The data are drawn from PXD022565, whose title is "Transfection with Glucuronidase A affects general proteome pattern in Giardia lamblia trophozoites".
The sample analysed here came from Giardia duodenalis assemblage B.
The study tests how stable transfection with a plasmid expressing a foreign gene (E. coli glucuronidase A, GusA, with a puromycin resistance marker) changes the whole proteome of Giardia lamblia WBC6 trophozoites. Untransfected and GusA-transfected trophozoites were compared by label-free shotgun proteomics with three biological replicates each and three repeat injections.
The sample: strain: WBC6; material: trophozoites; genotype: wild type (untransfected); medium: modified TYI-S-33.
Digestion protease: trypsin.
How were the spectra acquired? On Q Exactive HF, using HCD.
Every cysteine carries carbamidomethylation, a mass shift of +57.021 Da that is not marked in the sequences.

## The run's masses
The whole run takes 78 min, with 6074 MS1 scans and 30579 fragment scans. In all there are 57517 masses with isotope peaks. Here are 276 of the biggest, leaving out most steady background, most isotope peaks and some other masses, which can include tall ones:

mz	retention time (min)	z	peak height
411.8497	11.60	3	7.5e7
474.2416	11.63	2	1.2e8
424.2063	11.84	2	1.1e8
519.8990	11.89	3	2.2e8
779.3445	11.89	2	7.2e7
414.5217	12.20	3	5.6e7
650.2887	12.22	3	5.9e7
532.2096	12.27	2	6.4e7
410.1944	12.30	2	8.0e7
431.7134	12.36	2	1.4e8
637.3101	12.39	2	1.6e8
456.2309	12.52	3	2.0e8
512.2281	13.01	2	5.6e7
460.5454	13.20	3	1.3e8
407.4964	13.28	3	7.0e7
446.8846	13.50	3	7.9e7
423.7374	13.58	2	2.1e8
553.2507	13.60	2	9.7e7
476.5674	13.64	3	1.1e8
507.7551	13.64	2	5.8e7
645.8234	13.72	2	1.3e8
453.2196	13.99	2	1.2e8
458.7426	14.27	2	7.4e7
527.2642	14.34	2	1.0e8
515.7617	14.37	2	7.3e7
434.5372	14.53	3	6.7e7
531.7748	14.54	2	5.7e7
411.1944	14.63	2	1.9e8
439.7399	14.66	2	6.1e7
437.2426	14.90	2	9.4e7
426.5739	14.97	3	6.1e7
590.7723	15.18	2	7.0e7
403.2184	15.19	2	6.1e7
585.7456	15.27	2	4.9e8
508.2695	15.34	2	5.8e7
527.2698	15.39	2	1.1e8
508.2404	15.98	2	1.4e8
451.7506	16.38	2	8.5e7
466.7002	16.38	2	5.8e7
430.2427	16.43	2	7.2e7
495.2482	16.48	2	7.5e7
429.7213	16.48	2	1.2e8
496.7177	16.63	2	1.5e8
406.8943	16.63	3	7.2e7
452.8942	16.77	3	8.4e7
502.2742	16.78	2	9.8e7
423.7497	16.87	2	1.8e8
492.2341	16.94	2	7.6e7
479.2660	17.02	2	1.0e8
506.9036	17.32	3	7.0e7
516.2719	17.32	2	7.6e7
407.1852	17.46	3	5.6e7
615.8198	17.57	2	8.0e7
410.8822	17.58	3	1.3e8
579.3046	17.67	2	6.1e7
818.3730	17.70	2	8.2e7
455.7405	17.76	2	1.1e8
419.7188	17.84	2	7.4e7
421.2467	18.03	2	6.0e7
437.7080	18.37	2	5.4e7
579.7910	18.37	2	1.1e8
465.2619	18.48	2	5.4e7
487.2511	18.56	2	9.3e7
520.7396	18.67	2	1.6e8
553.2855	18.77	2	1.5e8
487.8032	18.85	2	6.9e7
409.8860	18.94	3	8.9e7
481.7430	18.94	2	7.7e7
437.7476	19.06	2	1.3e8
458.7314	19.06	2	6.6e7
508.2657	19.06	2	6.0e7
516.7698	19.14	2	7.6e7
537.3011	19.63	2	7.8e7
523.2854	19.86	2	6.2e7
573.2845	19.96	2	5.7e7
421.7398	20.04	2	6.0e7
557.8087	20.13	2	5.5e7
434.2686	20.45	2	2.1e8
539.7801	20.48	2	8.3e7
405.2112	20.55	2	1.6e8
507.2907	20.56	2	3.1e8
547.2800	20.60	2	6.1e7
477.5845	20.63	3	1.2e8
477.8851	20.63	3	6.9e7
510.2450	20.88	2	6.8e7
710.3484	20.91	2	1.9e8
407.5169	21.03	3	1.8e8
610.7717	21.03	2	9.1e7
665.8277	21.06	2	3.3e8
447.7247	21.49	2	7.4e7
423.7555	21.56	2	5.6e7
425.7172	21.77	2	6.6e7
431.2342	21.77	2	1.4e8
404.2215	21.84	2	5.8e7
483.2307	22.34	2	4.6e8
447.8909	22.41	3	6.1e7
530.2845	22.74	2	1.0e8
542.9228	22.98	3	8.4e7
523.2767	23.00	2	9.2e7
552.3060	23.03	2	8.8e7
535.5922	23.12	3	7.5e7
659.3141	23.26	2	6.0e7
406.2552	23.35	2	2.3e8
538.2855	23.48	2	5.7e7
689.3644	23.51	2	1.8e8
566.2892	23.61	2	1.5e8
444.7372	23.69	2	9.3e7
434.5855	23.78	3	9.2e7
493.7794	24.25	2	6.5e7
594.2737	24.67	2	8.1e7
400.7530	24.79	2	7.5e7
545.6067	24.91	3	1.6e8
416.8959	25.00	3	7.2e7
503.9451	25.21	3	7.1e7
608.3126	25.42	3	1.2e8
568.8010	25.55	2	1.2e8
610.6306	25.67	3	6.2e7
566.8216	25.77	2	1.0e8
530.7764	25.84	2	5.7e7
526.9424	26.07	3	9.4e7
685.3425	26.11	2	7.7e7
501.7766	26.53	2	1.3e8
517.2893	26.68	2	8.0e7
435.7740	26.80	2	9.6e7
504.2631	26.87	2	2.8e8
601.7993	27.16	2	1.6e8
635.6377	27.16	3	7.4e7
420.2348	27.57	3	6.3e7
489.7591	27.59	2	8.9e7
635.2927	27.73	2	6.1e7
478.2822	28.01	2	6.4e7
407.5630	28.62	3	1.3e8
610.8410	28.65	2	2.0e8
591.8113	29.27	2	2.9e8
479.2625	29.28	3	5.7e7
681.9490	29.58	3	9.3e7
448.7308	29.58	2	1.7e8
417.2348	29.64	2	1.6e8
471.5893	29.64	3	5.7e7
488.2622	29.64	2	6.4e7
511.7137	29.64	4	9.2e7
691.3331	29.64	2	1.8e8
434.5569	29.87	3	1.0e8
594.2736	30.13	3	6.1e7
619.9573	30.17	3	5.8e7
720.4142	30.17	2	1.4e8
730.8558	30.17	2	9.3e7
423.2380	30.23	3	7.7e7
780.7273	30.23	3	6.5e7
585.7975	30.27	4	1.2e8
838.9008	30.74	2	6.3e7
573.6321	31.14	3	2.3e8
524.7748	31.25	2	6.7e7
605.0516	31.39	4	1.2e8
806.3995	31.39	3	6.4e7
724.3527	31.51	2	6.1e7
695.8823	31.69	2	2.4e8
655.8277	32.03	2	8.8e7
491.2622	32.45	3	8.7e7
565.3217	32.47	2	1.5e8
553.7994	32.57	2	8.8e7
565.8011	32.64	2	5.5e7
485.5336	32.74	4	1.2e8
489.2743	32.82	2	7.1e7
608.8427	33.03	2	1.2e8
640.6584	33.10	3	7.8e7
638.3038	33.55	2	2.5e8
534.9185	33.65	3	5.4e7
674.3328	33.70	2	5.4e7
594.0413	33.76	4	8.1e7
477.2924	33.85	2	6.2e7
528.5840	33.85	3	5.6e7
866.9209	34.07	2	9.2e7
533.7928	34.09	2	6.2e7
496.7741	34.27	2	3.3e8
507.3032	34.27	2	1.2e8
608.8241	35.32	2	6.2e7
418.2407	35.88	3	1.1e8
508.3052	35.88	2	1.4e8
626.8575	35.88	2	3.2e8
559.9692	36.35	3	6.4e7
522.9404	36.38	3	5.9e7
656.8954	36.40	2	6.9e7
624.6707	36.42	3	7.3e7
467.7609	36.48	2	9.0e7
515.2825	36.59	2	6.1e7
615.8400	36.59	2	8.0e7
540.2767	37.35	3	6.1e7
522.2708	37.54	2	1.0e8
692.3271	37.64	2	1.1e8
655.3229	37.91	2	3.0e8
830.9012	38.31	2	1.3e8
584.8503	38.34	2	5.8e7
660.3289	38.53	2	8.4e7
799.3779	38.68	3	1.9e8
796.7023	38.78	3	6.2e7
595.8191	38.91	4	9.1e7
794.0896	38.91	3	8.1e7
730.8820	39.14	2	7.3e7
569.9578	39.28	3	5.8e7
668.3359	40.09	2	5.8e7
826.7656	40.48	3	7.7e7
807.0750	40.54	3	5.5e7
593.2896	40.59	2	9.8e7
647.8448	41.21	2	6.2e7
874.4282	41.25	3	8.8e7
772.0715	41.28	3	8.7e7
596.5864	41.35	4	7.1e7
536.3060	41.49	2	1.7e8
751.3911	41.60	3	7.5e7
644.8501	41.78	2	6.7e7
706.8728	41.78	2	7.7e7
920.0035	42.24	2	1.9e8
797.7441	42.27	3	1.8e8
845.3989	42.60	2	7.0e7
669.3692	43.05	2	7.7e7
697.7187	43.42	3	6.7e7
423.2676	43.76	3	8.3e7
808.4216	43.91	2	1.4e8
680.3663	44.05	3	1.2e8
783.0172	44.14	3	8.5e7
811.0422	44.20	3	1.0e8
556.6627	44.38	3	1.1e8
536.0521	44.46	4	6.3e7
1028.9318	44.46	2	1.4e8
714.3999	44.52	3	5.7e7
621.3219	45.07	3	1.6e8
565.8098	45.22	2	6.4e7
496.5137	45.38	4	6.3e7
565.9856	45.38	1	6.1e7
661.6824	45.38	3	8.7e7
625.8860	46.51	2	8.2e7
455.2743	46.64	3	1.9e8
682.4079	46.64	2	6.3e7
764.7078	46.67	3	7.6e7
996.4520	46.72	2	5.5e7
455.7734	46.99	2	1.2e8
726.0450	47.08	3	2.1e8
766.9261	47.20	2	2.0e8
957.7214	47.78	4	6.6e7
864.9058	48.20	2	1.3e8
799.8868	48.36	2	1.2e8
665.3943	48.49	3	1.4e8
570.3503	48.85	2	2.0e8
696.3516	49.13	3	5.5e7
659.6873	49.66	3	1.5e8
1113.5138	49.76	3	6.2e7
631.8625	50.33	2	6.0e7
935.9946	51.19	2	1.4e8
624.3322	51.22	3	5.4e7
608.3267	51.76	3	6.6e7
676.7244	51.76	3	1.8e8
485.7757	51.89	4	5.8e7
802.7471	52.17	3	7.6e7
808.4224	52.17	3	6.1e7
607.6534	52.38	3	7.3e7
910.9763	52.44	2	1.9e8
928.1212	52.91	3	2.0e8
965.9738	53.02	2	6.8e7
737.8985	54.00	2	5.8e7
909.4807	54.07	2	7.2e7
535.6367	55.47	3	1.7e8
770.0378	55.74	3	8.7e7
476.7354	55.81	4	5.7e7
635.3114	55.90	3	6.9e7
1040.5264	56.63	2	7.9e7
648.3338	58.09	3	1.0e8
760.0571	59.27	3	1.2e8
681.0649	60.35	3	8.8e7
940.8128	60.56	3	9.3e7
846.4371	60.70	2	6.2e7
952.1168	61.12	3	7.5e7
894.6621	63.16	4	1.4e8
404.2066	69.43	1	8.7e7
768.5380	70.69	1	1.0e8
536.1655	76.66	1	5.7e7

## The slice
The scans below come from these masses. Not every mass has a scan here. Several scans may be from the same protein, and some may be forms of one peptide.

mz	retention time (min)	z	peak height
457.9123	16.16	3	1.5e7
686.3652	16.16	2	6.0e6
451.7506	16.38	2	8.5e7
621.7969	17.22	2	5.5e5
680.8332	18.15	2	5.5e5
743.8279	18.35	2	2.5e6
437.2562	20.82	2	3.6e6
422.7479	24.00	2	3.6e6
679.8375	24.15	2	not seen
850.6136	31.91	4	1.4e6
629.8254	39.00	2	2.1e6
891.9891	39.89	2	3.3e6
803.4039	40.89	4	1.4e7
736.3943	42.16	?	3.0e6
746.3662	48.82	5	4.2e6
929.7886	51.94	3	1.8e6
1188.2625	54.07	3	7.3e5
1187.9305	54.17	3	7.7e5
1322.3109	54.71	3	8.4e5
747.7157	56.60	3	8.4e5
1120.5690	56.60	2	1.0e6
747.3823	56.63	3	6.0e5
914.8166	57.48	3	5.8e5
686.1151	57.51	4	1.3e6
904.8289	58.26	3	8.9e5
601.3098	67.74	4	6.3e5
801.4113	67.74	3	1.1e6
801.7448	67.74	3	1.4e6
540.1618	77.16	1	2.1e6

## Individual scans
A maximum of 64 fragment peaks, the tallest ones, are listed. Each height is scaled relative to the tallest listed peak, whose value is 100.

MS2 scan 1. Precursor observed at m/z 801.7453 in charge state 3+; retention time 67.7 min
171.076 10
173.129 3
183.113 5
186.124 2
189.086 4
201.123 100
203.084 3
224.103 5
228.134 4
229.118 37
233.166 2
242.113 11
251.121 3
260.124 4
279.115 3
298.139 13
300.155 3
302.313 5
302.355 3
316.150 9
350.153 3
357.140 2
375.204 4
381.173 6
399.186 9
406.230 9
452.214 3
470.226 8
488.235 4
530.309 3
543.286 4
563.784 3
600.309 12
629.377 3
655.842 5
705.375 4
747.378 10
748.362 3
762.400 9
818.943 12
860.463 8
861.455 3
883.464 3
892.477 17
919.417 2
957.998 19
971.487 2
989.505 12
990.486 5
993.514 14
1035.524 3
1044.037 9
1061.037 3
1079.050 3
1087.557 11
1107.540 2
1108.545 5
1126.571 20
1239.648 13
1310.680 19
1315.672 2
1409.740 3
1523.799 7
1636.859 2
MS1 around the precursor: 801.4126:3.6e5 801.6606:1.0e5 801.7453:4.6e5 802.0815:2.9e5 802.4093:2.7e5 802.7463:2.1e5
Leading candidate: DLSTAMFLNVALHELFGHGTTK via the M+1 peak
Probability correct: 99%
Also possible: n/a
Ion assignments: 201.123 (a2), 229.118 (b2), 1126.571 (y10), 1310.680 (y12), 957.998 (y17^2+), 892.477 (y16^2+), 993.514 (y18^2+), 298.139 (b3-18), 1239.648 (y11), 989.505 (y9), 600.309 (y6), 818.943 (y15^2+), 1087.557 (y20^2+), 242.113 (internal STA-18), 747.378 (y7), 171.076 (internal ST-18), 406.230 (y4), 762.400 (y14^2+), 316.150 (b3), 399.186 (b4-18), 1044.037 (y19^2+), 470.226 (b5-18), 860.463 (y8), 1523.799 (y14), 1108.545 (y10-18), 655.842 (y12^2+), 990.486 (b18-17^2+), 260.124 (internal STA), 543.286 (y5), 375.204 (internal FLN), 488.235 (b5), 189.086 (internal ST), 228.134 (internal LN), 705.375 (y13^2+), 251.121 (internal MF-28), 279.115 (internal MF), 563.784 (y10^2+), 1409.740 (y13), 350.153 (internal AMF), 883.464 (y16-18^2+), 1079.050 (y20-17^2+), 1035.524 (y19-17^2+), 203.084 (internal AM), 971.487 (y9-18)

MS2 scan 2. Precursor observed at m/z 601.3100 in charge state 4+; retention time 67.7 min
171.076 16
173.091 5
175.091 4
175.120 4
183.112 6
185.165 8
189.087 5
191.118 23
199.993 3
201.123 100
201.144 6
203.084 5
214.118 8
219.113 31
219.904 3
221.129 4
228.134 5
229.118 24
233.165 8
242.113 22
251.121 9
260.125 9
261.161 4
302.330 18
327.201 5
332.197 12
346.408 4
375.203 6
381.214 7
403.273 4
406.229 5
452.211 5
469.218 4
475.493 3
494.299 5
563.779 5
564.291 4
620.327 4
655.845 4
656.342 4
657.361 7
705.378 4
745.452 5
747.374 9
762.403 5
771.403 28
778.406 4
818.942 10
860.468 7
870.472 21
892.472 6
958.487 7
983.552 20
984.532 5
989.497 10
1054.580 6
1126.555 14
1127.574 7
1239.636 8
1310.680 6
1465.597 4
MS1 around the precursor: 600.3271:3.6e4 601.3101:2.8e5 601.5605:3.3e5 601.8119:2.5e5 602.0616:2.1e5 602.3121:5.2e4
Leading candidate: DLSTAMFLNVALHELFGHGTTK
Probability correct: 99%
Also possible: n/a
Ion assignments: 201.123 (a2), 229.118 (b2), 242.113 (internal STA-18), 1126.555 (y10), 818.942 (y15^2+), 989.497 (y9), 747.374 (y7), 260.125 (internal STA), 1239.636 (y11), 860.468 (y8), 1310.680 (y12), 892.472 (y16^2+), 375.203 (internal FLN), 406.229 (y4), 563.779 (y10^2+), 327.201 (internal LNV), 762.403 (y14^2+), 656.342 (y12^2+ iso1), 655.845 (y12^2+), 705.378 (y13^2+), 620.327 (y11^2+)

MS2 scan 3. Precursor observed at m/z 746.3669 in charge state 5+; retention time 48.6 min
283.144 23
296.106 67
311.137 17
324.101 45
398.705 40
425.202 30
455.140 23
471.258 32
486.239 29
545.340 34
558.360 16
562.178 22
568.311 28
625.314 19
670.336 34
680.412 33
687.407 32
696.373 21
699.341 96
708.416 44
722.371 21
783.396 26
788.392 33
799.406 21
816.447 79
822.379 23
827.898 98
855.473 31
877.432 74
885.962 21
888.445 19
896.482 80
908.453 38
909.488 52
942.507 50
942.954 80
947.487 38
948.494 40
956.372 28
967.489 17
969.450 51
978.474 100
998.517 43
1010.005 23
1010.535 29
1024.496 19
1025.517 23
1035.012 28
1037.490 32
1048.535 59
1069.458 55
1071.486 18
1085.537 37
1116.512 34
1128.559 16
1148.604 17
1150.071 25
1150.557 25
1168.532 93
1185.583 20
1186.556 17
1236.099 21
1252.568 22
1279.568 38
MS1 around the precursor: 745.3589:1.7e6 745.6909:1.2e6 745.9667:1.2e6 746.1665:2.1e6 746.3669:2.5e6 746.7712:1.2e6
Leading candidate: NVKEPMPLMSQTAETLAMVGSCHSKPIYTVYDK via the M+2 peak
Probability correct: 95%
Also possible: n/a
Ion assignments: 978.474 (y17^2+), 827.898 (y14^2+), 699.341 (b6), 942.954 (y16^2+), 877.432 (y15^2+), 909.488 (b8), 998.517 (y8), 398.705 (b7^2+), 1085.537 (y19^2+), 788.392 (y6), 471.258 (b4), 425.202 (y3), 486.239 (internal KEPM), 568.311 (b5), 1035.012 (y18^2+), 1150.071 (y20^2+), 1236.099 (y22^2+), 1185.583 (y21^2+), 625.314 (y5)

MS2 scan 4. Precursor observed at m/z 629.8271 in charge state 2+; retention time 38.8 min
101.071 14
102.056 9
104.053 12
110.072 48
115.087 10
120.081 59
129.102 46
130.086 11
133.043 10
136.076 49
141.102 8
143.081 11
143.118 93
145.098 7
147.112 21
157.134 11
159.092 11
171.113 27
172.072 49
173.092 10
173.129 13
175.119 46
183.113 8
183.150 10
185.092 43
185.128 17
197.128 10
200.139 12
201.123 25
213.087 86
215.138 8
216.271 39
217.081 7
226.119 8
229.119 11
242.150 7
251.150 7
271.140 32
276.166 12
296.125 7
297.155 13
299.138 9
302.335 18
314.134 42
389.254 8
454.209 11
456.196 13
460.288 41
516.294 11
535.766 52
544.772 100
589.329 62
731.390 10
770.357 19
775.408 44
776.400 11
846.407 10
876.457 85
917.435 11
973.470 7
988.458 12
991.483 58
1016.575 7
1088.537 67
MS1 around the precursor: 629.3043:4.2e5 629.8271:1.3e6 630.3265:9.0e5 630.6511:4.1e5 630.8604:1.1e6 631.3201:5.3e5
Leading candidate: AVPDTWEALTR
Probability correct: 99%
Also possible: n/a
Ion assignments: 544.772 (y9^2+), 143.118 (a2), 213.087 (internal PD), 876.457 (y7), 1088.537 (y9), 589.329 (y5), 991.483 (y8), 535.766 (y9-18^2+), 175.119 (y1), 775.408 (y6), 185.092 (internal PD-28), 314.134 (internal PDT), 460.288 (y4), 171.113 (b2), 185.128 (internal AL), 276.166 (y2), 157.134 (internal AL-28), 159.092 (Imm-W), 197.128 (internal VP), 102.056 (Imm-E), 389.254 (y3), 215.138 (internal LT), 217.081 (internal DT), 296.125 (internal PDT-18), 973.470 (y8-18)

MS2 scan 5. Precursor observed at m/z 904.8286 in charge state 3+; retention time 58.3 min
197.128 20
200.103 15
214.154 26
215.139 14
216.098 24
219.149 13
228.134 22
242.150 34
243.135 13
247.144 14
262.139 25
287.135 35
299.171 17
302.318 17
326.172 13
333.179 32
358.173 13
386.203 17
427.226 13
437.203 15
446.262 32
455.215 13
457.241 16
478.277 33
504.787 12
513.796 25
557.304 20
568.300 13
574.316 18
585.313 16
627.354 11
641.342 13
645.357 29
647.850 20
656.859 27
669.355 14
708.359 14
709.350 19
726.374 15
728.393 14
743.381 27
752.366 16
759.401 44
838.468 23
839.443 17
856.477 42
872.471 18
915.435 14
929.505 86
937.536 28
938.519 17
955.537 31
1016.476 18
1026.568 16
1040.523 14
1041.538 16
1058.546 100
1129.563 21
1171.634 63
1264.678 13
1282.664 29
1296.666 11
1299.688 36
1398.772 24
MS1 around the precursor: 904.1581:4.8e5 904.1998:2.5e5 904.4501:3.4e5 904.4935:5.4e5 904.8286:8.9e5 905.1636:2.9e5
Leading candidate: QLTELTGLVASQAVQIEGLNAQLADK via the M+2 peak
Probability correct: 85%
Also possible: QLTELTGLVASQ[Deamidated]AVQIEGLNAQLADK via the M+1 peak 10%
Ion assignments under the best match: 1058.546 (y10), 929.505 (y9), 1171.634 (y11), 759.401 (y7), 856.477 (b8), 1299.688 (y12), 287.135 (internal ASQ), 242.150 (b2), 446.262 (y4), 333.179 (y3), 955.537 (b9), 1282.664 (y12-17), 645.357 (y6), 937.536 (b9-18), 743.381 (b7), 214.154 (a2), 262.139 (y2), 216.098 (internal SQ), 1398.772 (y13), 838.468 (b8-18), 228.134 (internal VQ), 197.128 (internal LT-18), 872.471 (y8), 574.316 (y5), 299.171 (internal QAV), 938.519 (b9-17), 839.443 (b8-17), 386.203 (internal VASQ), 1041.538 (y10-17), 585.313 (b5), 1026.568 (b10), 200.103 (internal QA), 726.374 (b7-17), 669.355 (b6-17), 1040.523 (y10-18), 215.139 (internal LT), 455.215 (b4-17), 568.300 (b5-17), 358.173 (internal ASQA), 427.226 (internal QAVQ), 243.135 (internal EL), 326.172 (b3-17), 641.342 (y12-18^2+), 627.354 (y6-18)

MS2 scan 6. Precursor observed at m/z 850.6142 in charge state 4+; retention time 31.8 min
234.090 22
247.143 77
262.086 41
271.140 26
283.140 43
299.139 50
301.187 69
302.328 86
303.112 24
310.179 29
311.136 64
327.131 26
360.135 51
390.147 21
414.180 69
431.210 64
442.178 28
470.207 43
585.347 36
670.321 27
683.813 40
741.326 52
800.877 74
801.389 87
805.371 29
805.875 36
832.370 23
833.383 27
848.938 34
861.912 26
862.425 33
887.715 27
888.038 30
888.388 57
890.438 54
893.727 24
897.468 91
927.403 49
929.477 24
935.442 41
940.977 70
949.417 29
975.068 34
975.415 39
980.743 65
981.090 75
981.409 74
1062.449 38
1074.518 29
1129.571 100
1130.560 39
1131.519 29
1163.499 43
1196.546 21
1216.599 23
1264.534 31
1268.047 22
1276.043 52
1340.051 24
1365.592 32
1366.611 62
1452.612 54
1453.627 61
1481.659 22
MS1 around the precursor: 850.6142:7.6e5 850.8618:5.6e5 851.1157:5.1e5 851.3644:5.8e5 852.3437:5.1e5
Leading candidate: MGNGVCTQCEDNYFLKDGGCYQTDRQPGK via the M+1 peak
Probability correct: 98%
Also possible: n/a
Ion assignments: 301.187 (y3), 980.743 (y24^3+), 1366.611 (y12), 1276.043 (y21^2+), 741.326 (y13^2+), 360.135 (b4), 927.403 (y23^3+), 283.140 (internal QPG), 935.442 (y16^2+), 683.813 (y12^2+), 805.875 (y14^2+ iso1), 585.347 (y5), 805.371 (y14^2+), 1131.519 (y19^2+), 1074.518 (y9-18), 442.178 (b5-17), 861.912 (y15^2+), 271.140 (internal NGV), 303.112 (b3), 893.727 (y22^3+), 929.477 (y8), 1481.659 (y13)

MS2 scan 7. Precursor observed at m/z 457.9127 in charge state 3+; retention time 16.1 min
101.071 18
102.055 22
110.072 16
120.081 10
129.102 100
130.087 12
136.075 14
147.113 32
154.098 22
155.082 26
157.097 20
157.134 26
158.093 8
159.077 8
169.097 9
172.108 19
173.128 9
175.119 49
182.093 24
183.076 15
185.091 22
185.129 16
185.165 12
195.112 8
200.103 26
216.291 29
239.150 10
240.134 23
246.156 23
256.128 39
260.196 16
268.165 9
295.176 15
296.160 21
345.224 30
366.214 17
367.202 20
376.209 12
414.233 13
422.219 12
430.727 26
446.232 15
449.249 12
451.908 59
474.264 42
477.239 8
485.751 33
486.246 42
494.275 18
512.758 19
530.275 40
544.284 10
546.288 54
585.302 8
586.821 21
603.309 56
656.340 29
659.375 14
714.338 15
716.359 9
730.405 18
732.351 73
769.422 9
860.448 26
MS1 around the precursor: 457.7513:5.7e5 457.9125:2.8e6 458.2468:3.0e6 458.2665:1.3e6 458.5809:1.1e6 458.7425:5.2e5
Leading candidate: QALAQKEEEVAR
Probability correct: 99%
Also possible: n/a
Ion assignments: 732.351 (y6), 451.908 (p-18^3+), 603.309 (y5), 175.119 (y1), 486.246 (y8-17^2+), 474.264 (y4), 530.275 (y9^2+), 485.751 (y8-18^2+), 345.224 (y3), 157.134 (internal AL-28), 430.727 (y7^2+), 200.103 (b2), 860.448 (y7), 182.093 (b2-18), 246.156 (y2), 102.055 (Imm-E), 296.160 (b3-17), 586.821 (y10^2+), 367.202 (b4-17), 172.108 (a2), 494.275 (b5-18), 101.071 (a1), 366.214 (b4-18), 185.129 (internal AL), 183.076 (b2-17), 714.338 (y6-18), 295.176 (b3-18), 422.219 (y7-17^2+), 376.209 (b7-18^2+), 769.422 (b7), 585.302 (y5-18), 158.093 (y1-17)

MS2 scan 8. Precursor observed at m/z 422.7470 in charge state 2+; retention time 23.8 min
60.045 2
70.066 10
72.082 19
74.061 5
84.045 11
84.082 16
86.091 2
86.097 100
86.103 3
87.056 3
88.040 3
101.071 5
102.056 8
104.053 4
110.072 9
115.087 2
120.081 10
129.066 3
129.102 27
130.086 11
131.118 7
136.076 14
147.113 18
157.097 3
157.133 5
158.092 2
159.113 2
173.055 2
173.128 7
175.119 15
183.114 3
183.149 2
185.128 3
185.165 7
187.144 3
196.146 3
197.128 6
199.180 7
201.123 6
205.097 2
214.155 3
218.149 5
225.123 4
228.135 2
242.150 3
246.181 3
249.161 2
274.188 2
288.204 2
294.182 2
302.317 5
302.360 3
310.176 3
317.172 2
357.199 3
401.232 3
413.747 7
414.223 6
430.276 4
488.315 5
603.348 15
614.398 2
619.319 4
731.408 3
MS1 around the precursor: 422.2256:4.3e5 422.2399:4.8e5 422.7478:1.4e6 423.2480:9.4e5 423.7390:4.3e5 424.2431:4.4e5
Leading candidate: QLDTLVR
Probability correct: 30%
Also possible: LQDLISR 25%
Ion assignments under the best match: 86.097 (Imm-L/I), 72.082 (Imm-V), 603.348 (y5), 175.119 (y1), 84.045 (Imm-Q-17), 413.747 (p-18^2+), 101.071 (a1), 74.061 (Imm-T), 488.315 (y4), 225.123 (b2-17), 88.040 (Imm-D), 242.150 (b2), 214.155 (a2), 158.092 (y1-17), 274.188 (y2)

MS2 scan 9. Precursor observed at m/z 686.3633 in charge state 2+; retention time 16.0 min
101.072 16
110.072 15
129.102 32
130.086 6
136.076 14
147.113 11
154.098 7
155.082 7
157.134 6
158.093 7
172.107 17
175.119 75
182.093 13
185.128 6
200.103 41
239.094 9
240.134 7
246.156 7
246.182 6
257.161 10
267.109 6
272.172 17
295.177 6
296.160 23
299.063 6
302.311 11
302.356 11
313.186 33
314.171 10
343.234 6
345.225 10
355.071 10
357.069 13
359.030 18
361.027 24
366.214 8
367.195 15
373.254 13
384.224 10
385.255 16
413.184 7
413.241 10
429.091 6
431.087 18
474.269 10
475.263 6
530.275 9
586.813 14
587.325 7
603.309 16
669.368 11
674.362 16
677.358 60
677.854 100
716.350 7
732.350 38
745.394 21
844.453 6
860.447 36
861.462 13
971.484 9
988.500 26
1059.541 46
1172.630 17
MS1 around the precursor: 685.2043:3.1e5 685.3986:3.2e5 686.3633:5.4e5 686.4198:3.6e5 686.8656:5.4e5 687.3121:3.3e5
The same neutral mass as scan 7, at another charge and at about the same time. Shared peaks include scan 7's y2, y3, y4, y5, y6, y7, y9^2+ and y10^2+.
Leading candidate: QALAQKEEEVAR
Probability correct: 99%
Also possible: n/a
Ion assignments: 677.854 (p-17^2+), 175.119 (y1), 677.358 (p-18^2+), 1059.541 (y9), 200.103 (b2), 732.350 (y6), 860.447 (y7), 313.186 (b3), 988.500 (y8), 296.160 (b3-17), 1172.630 (y10), 172.107 (a2), 603.309 (y5), 101.072 (a1), 367.195 (b4-17), 586.813 (y10^2+), 182.093 (b2-18), 384.224 (b4), 257.161 (internal QK), 474.269 (y4), 345.225 (y3), 971.484 (y8-17), 530.275 (y9^2+), 366.214 (b4-18), 246.156 (y2), 158.093 (y1-17), 185.128 (internal AL), 157.134 (internal AL-28), 295.177 (b3-18)

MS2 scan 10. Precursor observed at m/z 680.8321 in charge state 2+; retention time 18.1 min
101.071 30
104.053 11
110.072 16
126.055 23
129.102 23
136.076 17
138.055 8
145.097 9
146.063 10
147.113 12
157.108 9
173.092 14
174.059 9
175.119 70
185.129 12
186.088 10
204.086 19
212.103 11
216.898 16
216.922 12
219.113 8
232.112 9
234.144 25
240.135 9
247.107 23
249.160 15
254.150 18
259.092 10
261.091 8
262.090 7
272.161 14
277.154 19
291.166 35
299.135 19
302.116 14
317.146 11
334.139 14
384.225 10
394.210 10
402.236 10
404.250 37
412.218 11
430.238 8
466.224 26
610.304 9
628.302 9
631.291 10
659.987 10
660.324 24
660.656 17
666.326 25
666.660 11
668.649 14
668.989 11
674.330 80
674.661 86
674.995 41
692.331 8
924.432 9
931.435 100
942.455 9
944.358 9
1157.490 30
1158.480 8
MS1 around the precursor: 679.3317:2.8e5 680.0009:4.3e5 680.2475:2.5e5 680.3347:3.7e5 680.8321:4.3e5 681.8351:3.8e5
Leading candidate: ATGSLPEETEQAK
Probability correct: 90%
Also possible: n/a
Ion assignments: 931.435 (y8), 101.071 (Imm-Q), 466.224 (y8^2+), 129.102 (y1-18), 299.135 (b4-18), 173.092 (b2), 147.113 (y1), 317.146 (b4), 212.103 (b3-18), 412.218 (b5-18), 145.097 (a2)

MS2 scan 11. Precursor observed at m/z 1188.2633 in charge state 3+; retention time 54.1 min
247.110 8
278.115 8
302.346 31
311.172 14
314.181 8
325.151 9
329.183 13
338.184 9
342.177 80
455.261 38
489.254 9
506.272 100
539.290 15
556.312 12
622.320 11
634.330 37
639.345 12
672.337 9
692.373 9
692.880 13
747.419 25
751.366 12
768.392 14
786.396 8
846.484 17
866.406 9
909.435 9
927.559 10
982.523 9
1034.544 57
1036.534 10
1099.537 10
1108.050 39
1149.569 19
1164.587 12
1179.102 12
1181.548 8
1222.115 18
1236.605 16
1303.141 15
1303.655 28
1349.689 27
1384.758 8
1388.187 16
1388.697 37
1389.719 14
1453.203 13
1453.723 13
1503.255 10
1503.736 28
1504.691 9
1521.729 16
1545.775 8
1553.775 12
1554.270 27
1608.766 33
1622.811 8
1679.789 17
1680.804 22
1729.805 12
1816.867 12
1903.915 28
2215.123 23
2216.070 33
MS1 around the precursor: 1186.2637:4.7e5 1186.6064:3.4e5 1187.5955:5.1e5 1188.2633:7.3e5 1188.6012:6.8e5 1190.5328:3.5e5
Leading candidate: NLNLTTEGLYNLPTISHASGDLSDGMVLQPAYR via the M+2 peak
Probability correct: 70%
Also possible: NLNLTTEGLYN[Deamidated]LPTISHASGDLSDGMVLQPAYR via the M+1 peak 25%
Ion assignments under the best match: 506.272 (y4), 342.177 (b3), 1034.544 (y9), 1108.050 (y21^2+), 455.261 (b4), 1388.697 (y26^2+ iso1), 634.330 (y5), 1608.766 (y15), 1903.915 (y18), 1503.736 (y14-18), 1349.689 (y12), 1554.270 (y29^2+ iso1), 747.419 (y6), 2215.123 (y21), 1680.804 (y16 iso1), 1149.569 (y10), 1679.789 (y16), 846.484 (y7), 1521.729 (y14), 1236.605 (y11), 1388.187 (y26^2+), 539.290 (b5-17), 1303.141 (y24^2+), 311.172 (internal NLT-18), 768.392 (b7-18), 329.183 (internal NLT), 1816.867 (y17), 556.312 (b5), 1164.587 (y22^2+), 1553.775 (y29^2+), 639.345 (b6-18), 1099.537 (y21-17^2+), 1503.255 (y28^2+), 489.254 (y4-17), 325.151 (b3-17), 1504.691 (y14-17), 338.184 (y2), 314.181 (a3), 278.115 (internal YN), 786.396 (b7)

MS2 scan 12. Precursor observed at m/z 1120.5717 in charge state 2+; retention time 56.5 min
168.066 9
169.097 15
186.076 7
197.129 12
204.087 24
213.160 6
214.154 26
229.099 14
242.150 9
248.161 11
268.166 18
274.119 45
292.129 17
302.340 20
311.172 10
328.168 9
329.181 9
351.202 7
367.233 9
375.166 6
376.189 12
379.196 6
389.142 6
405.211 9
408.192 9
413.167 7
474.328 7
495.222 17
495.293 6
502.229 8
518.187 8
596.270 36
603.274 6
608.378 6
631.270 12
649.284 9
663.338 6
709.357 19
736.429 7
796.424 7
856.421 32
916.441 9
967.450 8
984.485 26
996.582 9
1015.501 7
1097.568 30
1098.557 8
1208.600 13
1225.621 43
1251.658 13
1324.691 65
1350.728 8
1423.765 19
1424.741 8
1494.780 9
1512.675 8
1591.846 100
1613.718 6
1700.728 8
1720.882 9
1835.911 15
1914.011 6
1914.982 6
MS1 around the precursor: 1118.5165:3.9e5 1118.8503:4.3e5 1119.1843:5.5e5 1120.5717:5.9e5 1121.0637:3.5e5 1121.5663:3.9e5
Leading candidate: GSFLDEPAVVQLQFITSCTK
Probability correct: 99%
Also possible: n/a
Ion assignments: 1591.846 (y14), 1324.691 (y11), 274.119 (b3-18), 1225.621 (y10), 596.270 (y5), 856.421 (y7), 1097.568 (y9), 214.154 (internal QL-28), 984.485 (y8), 1423.765 (y12), 709.357 (y6), 268.166 (internal PAV), 495.222 (y4), 292.129 (b3), 1835.911 (y16), 169.097 (internal PA), 1208.600 (y10-17), 376.189 (internal FLD), 631.270 (b6-18), 248.161 (y2), 408.192 (y3), 649.284 (b6), 405.211 (b4), 916.441 (b9), 242.150 (internal QL), 367.233 (internal PAVV), 1720.882 (y15), 1494.780 (y13), 502.229 (b5-18), 967.450 (y8-17), 796.424 (y14^2+), 413.167 (internal DEPA), 1015.501 (b10), 495.293 (internal PAVVQ), 608.378 (internal PAVVQL)

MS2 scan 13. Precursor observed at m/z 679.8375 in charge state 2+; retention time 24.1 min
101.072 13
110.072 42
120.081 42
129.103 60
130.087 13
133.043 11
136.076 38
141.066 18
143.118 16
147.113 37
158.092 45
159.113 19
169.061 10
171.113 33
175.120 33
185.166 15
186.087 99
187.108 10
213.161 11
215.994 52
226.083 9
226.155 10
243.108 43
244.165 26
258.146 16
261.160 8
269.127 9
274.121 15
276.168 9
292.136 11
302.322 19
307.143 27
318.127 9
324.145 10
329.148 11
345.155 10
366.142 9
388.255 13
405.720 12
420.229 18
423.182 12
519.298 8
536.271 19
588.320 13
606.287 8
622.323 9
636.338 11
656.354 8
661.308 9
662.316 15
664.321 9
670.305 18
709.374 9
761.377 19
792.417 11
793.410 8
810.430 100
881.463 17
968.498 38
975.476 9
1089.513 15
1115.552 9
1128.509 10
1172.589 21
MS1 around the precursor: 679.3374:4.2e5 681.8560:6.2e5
Leading candidate: NAGFSAPGHMIQK via the M+1 peak
Probability correct: 99%
Also possible: n/a
Ion assignments: 810.430 (y7), 186.087 (b2), 129.103 (y1-18), 158.092 (a2), 243.108 (b3), 120.081 (Imm-F), 110.072 (Imm-H), 968.498 (y9), 147.113 (y1), 1172.589 (y11), 881.463 (y8), 258.146 (y2-17), 101.072 (Imm-Q), 130.087 (y1-17), 388.255 (y3), 405.720 (y7^2+), 423.182 (internal PGHM), 169.061 (b2-17), 664.321 (internal PGHMIQ), 622.323 (y12^2+), 226.083 (b3-17), 656.354 (y5), 519.298 (y4), 793.410 (y7-17), 606.287 (b12^2+)

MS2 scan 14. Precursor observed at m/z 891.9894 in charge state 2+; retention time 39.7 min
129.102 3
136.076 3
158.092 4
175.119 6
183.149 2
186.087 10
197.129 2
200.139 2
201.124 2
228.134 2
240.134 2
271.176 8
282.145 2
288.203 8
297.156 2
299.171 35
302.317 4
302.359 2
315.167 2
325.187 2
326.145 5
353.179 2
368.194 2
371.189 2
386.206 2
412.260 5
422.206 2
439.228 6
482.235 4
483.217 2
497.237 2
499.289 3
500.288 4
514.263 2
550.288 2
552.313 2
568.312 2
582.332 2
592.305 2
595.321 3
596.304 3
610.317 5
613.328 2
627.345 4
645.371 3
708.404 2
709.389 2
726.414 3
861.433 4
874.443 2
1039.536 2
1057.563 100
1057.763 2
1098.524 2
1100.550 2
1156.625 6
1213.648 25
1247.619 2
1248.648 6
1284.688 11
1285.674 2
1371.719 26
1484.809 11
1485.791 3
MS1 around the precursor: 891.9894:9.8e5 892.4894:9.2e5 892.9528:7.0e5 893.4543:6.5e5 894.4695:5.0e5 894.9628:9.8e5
Leading candidate: NALLSAGVPVSEANSVVR
Probability correct: 99%
Also possible: n/a
Ion assignments: 1057.563 (y10), 299.171 (b3), 1371.719 (y14), 1213.648 (y12), 1284.688 (y13), 1484.809 (y15), 186.087 (b2), 271.176 (a3), 1156.625 (y11), 175.119 (y1), 610.317 (b7-17), 412.260 (b4), 158.092 (a2), 627.345 (b7), 861.433 (y8), 645.371 (y6), 726.414 (b8), 499.289 (b5), 708.404 (b8-18), 197.129 (internal VP), 552.313 (b6-18), 315.167 (internal SAGV), 325.187 (internal AGVP), 228.134 (internal AGV), 282.145 (b3-17), 709.389 (b8-17), 201.124 (internal LS), 1039.536 (y10-18)

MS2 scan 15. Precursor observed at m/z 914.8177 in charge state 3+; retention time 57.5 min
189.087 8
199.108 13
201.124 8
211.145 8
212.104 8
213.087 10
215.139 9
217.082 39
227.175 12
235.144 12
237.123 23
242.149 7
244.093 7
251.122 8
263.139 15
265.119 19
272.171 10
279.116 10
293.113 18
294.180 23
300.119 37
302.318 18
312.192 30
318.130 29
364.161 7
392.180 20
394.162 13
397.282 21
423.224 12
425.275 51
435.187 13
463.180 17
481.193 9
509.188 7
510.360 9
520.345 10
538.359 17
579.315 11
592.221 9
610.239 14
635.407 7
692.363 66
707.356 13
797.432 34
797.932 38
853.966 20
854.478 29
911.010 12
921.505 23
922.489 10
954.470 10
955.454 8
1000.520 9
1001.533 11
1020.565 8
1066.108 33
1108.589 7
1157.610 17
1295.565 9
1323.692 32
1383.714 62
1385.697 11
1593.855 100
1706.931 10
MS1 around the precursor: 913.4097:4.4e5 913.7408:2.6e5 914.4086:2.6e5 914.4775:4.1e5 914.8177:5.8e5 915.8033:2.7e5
Leading candidate: TDTYEPTLLLPIPEHVTLTHFFR via the M+2 peak
Probability correct: 99%
Also possible: n/a
Ion assignments: 1593.855 (y13), 692.363 (y11^2+), 1383.714 (y11), 425.275 (internal PTLL), 217.082 (b2), 797.932 (y13^2+ iso1), 300.119 (b3-18), 797.432 (y13^2+), 1066.108 (y18^2+), 312.192 (internal PTL), 318.130 (b3), 294.180 (internal PTL-18), 237.123 (internal TY-28), 921.505 (y7), 853.966 (y14^2+), 265.119 (internal TY), 293.113 (internal YE), 538.359 (internal PTLLL), 1157.610 (y9), 463.180 (b4-18), 610.239 (b5), 199.108 (internal PT), 707.356 (y5), 394.162 (internal TYE), 227.175 (internal LL), 579.315 (y9^2+), 1706.931 (y14), 481.193 (b4), 592.221 (b5-18), 215.139 (internal TL), 211.145 (internal LP), 1020.565 (y8), 189.087 (a2), 201.124 (internal VT), 364.161 (internal PEH), 509.188 (internal DTYE)

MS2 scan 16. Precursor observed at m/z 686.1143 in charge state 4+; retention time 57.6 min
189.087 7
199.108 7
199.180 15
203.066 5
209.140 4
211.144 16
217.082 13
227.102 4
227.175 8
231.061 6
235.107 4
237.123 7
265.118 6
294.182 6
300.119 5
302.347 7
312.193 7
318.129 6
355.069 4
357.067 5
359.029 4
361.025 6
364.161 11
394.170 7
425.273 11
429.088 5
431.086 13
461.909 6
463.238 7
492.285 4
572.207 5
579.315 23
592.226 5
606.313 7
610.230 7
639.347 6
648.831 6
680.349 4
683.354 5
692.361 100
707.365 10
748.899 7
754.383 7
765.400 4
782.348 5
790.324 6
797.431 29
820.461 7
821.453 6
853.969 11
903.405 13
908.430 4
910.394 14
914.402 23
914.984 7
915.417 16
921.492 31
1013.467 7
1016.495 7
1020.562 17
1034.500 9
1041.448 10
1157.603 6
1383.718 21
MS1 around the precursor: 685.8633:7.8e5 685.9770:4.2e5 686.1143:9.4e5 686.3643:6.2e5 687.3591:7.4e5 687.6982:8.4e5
Leading candidate: TDTYEPTLLLPIPEHVTLTHFFR via the M+1 peak
Probability correct: 99%
Also possible: n/a
Ion assignments: 692.361 (y11^2+), 921.492 (y7), 797.431 (y13^2+), 579.315 (y9^2+), 1383.718 (y11), 1020.562 (y8), 211.144 (internal LP), 199.180 (internal LL-28), 217.082 (b2), 903.405 (b8-18), 425.273 (internal PTLL), 853.969 (y14^2+), 364.161 (internal PEH), 707.365 (y5), 1034.500 (b9), 227.175 (internal LL), 199.108 (internal PT), 1016.495 (b9-18), 312.193 (internal PTL), 610.230 (b5), 189.087 (a2), 748.899 (y12^2+), 606.313 (y4), 237.123 (internal TY-28), 294.182 (internal PTL-18), 790.324 (b7-18), 461.909 (y11^3+), 318.129 (b3), 265.118 (internal TY), 592.226 (b5-18), 683.354 (y11-18^2+), 300.119 (b3-18), 227.102 (internal EP)

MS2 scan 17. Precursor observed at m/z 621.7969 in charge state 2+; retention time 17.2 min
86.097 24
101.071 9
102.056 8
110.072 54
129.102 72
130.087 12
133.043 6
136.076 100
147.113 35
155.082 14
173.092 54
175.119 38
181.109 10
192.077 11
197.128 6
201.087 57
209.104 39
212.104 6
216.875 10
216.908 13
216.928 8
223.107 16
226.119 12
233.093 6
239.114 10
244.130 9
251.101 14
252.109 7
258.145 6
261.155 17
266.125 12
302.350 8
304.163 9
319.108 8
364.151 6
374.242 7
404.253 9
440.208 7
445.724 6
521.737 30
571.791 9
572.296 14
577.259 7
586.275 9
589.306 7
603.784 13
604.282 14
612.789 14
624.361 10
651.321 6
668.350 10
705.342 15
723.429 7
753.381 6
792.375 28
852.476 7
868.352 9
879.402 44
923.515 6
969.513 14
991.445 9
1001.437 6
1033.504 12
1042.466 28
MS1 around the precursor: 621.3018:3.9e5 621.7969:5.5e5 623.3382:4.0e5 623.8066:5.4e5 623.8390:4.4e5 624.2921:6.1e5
Leading candidate: YSTHTYDINK via the M+1 peak
Probability correct: 85%
Also possible: n/a
Ion assignments: 136.076 (Imm-Y), 129.102 (y1-18), 110.072 (Imm-H), 147.113 (y1), 86.097 (Imm-L/I), 261.155 (y2), 223.107 (a2), 612.789 (p-17^2+), 251.101 (b2), 130.087 (y1-17), 868.352 (b7), 244.130 (y2-17), 374.242 (y3), 753.381 (y6), 445.724 (y7^2+), 233.093 (b2-18)

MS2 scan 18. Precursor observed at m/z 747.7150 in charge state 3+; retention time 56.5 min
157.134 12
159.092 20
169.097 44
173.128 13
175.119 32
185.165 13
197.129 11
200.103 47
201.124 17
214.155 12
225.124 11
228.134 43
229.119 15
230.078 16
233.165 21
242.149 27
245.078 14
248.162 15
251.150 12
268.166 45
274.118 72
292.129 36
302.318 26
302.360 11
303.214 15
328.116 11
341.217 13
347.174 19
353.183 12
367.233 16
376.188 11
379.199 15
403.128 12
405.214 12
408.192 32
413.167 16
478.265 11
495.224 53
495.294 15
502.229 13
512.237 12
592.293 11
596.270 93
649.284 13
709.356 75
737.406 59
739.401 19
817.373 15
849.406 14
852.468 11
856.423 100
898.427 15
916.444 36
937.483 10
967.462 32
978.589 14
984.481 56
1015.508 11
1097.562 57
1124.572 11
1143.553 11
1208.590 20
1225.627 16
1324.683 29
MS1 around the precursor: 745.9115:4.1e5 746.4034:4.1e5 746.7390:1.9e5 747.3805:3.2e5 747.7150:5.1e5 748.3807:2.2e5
Leading candidate: GSFLDEPAVVQLQFITSCTK via the M+1 peak
Probability correct: 99%
Also possible: n/a
Ion assignments: 856.423 (y7), 596.270 (y5), 709.356 (y6), 274.118 (b3-18), 1097.562 (y9), 984.481 (y8), 495.224 (y4), 268.166 (internal PAV), 169.097 (internal PA), 228.134 (internal VQ), 916.444 (b9), 292.129 (b3), 967.462 (y8-17), 408.192 (y3), 1324.683 (y11), 242.149 (internal QL), 1208.590 (y10-17), 201.124 (internal LD-28), 1225.627 (y10), 367.233 (internal PAVV), 413.167 (internal DEPA), 495.294 (internal PAVVQ), 817.373 (b8), 229.119 (internal LD), 898.427 (b9-18), 248.162 (y2), 245.078 (internal DE), 341.217 (internal VQL), 649.284 (b6), 502.229 (b5-18), 214.155 (internal QL-28), 405.214 (b4), 376.188 (internal FLD), 1015.508 (b10)

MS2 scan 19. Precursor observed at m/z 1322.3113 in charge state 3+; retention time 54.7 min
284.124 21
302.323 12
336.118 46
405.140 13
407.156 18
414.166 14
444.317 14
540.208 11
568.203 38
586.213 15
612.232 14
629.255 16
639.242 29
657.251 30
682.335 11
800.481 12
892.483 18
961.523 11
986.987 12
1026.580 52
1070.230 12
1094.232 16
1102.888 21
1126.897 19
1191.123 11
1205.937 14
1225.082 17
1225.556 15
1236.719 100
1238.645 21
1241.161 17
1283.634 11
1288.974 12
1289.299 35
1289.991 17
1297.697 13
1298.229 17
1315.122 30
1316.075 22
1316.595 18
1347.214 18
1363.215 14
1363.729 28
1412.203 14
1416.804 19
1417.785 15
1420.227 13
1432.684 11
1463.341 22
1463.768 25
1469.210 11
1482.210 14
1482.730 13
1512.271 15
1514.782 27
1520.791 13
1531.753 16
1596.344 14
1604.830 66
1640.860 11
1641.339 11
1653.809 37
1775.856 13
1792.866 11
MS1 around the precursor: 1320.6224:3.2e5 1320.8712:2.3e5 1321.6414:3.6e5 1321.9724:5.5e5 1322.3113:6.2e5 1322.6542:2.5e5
Leading candidate: no peptide assigned

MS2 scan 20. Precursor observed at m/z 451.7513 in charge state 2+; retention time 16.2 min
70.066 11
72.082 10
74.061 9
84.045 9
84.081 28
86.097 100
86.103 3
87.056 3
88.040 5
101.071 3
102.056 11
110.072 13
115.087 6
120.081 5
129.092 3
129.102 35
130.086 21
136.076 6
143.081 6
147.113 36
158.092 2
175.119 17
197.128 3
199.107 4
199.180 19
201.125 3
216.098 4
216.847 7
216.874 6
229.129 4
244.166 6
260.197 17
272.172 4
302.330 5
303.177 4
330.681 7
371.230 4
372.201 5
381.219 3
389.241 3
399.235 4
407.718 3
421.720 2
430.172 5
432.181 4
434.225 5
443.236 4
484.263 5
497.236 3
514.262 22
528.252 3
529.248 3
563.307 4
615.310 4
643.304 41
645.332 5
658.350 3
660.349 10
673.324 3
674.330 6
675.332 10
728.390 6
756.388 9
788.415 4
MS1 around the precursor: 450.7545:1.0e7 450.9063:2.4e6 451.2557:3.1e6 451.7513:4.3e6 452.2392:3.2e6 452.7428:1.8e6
Leading candidate: RLEDEIK
Probability correct: 95%
Also possible: n/a
Ion assignments: 86.097 (Imm-L/I), 643.304 (b5), 147.113 (y1), 129.102 (y1-18), 84.081 (Imm-K-17), 514.262 (b4), 130.086 (y1-17), 260.197 (y2), 102.056 (Imm-E), 756.388 (b6), 84.045 (Imm-E-18), 728.390 (a6), 88.040 (Imm-D), 615.310 (a5), 443.236 (p-17^2+), 371.230 (y3-18), 399.235 (b3), 389.241 (y3), 497.236 (b4-17)

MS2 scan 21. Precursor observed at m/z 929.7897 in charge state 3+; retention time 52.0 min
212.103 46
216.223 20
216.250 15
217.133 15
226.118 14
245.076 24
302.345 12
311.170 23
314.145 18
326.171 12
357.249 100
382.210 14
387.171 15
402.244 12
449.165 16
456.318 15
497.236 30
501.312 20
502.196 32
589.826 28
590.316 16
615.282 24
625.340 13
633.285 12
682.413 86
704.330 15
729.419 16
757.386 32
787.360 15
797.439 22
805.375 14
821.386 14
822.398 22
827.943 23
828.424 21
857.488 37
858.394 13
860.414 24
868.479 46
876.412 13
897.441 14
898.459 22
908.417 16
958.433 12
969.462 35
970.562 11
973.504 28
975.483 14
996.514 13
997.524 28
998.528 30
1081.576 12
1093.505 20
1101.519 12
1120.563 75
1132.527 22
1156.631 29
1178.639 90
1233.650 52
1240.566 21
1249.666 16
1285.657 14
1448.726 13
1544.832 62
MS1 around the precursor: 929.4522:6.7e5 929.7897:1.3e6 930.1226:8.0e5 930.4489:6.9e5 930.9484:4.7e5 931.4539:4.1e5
Leading candidate: DEFGLAATAVGDEGGFAPNVADPEVPLK via the M+1 peak
Probability correct: 99%
Also possible: n/a
Ion assignments: 357.249 (y3), 1178.639 (y11), 682.413 (y6), 868.479 (y8), 497.236 (internal PNVAD), 589.826 (y11^2+), 245.076 (b2), 615.282 (b6-18), 311.170 (internal PNV), 797.439 (y7), 1249.666 (y12), 449.165 (b4), 456.318 (y4), 787.360 (b8-18), 704.330 (b7), 805.375 (b8), 382.210 (internal APNV), 897.441 (y18-18^2+), 975.483 (b10), 625.340 (y12^2+), 858.394 (b9-18), 876.412 (b9), 326.171 (internal PEV), 1081.576 (y10), 633.285 (b6)

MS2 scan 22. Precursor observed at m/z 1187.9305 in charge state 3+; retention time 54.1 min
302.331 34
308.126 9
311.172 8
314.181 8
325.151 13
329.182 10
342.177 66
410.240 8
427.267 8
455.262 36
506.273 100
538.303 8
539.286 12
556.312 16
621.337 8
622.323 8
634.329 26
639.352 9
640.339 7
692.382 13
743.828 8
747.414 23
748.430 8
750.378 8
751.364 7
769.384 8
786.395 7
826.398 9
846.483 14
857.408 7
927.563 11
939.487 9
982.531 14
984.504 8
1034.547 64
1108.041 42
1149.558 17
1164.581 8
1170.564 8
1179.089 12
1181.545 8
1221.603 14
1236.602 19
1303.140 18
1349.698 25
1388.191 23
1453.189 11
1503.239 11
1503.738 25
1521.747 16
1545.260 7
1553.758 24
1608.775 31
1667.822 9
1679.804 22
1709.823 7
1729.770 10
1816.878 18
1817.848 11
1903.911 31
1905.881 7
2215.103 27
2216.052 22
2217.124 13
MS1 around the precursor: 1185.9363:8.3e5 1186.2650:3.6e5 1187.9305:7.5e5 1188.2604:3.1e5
Leading candidate: NLNLTTEGLYNLPTISHASGDLSDGMVLQPAYR via the M+1 peak
Probability correct: 99%
Also possible: n/a
Ion assignments: 506.273 (y4), 342.177 (b3), 1034.547 (y9), 1108.041 (y21^2+), 455.262 (b4), 1903.911 (y18), 1608.775 (y15), 2215.103 (y21), 634.329 (y5), 1503.738 (y14-18), 1349.698 (y12), 1553.758 (y29^2+), 747.414 (y6), 1388.191 (y26^2+), 1679.804 (y16), 1236.602 (y11), 1303.140 (y24^2+), 1816.878 (y17), 1149.558 (y10), 556.312 (b5), 1521.747 (y14), 1221.603 (y23^2+), 846.483 (y7), 325.151 (b3-17), 539.286 (b5-17), 1503.239 (y28^2+), 329.182 (internal NLT), 826.398 (b8-17), 939.487 (b9-17), 639.352 (b6-18), 769.384 (b7-17), 427.267 (a4), 311.172 (internal NLT-18), 538.303 (b5-18), 1164.581 (y22^2+), 314.181 (a3), 410.240 (internal LQPA), 1545.260 (y29-17^2+), 640.339 (b6-17), 786.395 (b7)

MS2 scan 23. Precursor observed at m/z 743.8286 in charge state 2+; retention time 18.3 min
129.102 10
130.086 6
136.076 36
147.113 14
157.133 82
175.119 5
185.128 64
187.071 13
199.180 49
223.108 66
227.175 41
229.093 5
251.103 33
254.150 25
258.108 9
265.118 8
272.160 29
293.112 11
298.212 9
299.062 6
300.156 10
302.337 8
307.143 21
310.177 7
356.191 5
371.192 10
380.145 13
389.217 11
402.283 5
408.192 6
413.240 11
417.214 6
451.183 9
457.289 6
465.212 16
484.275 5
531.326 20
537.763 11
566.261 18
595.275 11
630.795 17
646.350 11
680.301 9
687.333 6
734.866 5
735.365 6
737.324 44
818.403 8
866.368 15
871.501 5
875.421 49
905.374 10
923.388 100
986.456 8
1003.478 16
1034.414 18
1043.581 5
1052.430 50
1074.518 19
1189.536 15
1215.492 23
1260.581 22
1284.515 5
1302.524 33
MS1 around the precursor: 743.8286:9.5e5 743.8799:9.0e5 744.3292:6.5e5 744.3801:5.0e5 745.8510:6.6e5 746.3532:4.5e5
Leading candidate: ALSYEGEGNTGTCK
Probability correct: 99%
Also possible: n/a
Ion assignments: 923.388 (y9), 157.133 (a2), 223.108 (internal SY-28), 185.128 (b2), 1052.430 (y10), 737.324 (y7), 136.076 (Imm-Y), 251.103 (internal SY), 1302.524 (y12), 272.160 (b3), 254.150 (b3-18), 1215.492 (y11), 307.143 (y2), 1034.414 (y10-18), 566.261 (y5), 465.212 (y4), 866.368 (y8), 147.113 (y1), 187.071 (internal EG), 380.145 (internal SYE), 293.112 (internal YE), 129.102 (y1-18), 905.374 (y9-18), 680.301 (y6), 265.118 (internal YE-28), 408.192 (y3), 417.214 (b4-18), 130.086 (y1-17), 1284.515 (y12-18)
Further peaks fit a co-eluting peptide: LLADAQGGDDERVK/2 at m/z 743.88, with 227.175 (b2), 298.212 (b3), 402.283 (y3), 413.240 (b4), 484.275 (b5), 531.326 (y4), 646.350 (y5), 818.403 (y7), 875.421 (y8), 1003.478 (y9), 1074.518 (y10), 1189.536 (y11), 1260.581 (y12)

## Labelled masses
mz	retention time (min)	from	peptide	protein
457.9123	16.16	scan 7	QALAQKEEEVAR	-
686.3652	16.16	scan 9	QALAQKEEEVAR	-
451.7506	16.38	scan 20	RLEDEIK	-
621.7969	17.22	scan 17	YSTHTYDINK via the M+1 peak	-
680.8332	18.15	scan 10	ATGSLPEETEQAK	-
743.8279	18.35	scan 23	ALSYEGEGNTGTCK	-
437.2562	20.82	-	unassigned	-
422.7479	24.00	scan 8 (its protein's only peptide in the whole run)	QLDTLVR (only a guess)	EF-hand domain-containing protein (A0A132NWD6), if the peptide is right (rests on one peptide)
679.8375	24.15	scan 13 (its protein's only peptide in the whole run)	NAGFSAPGHMIQK via the M+1 peak	EF-hand domain-containing protein (A0A132NWD6) (rests on one peptide)
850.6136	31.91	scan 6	MGNGVCTQCEDNYFLKDGGCYQTDRQPGK via the M+1 peak	-
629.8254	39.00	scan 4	AVPDTWEALTR	-
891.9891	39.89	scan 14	NALLSAGVPVSEANSVVR	-
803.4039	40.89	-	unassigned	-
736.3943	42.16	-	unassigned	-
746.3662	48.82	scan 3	NVKEPMPLMSQTAETLAMVGSCHSKPIYTVYDK via the M+2 peak	-
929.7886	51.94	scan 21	DEFGLAATAVGDEGGFAPNVADPEVPLK via the M+1 peak	-
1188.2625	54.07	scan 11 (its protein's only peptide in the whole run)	NLNLTTEGLYNLPTISHASGDLSDGMVLQPAYR via the M+2 peak (uncertain)	EF-hand domain-containing protein (A0A132NWD6) (rests on one peptide)
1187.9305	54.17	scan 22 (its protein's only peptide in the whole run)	NLNLTTEGLYNLPTISHASGDLSDGMVLQPAYR via the M+1 peak	EF-hand domain-containing protein (A0A132NWD6) (rests on one peptide)
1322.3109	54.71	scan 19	unassigned	-
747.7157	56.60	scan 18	GSFLDEPAVVQLQFITSCTK via the M+1 peak	-
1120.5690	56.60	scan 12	GSFLDEPAVVQLQFITSCTK	-
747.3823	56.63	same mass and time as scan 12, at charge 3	GSFLDEPAVVQLQFITSCTK	-
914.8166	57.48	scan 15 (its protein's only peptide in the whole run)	TDTYEPTLLLPIPEHVTLTHFFR via the M+2 peak	5'-AMP-activated protein kinase/ beta-1 subunit (A0A132NYQ6) (rests on one peptide)
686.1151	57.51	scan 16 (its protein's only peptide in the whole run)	TDTYEPTLLLPIPEHVTLTHFFR via the M+1 peak	5'-AMP-activated protein kinase/ beta-1 subunit (A0A132NYQ6) (rests on one peptide)
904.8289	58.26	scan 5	QLTELTGLVASQAVQIEGLNAQLADK via the M+2 peak	-
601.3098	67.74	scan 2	DLSTAMFLNVALHELFGHGTTK	-
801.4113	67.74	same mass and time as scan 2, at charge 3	DLSTAMFLNVALHELFGHGTTK	-
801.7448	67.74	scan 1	DLSTAMFLNVALHELFGHGTTK via the M+1 peak	-
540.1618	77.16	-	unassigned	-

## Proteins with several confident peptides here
- Scans 11, 13 and 22: 2 peptides of EF-hand domain-containing protein (QR46_1616, A0A132NWD6). These scans cover residues 60-72 and 839-871 of its 1117 residues. Scan 8 may belong here too.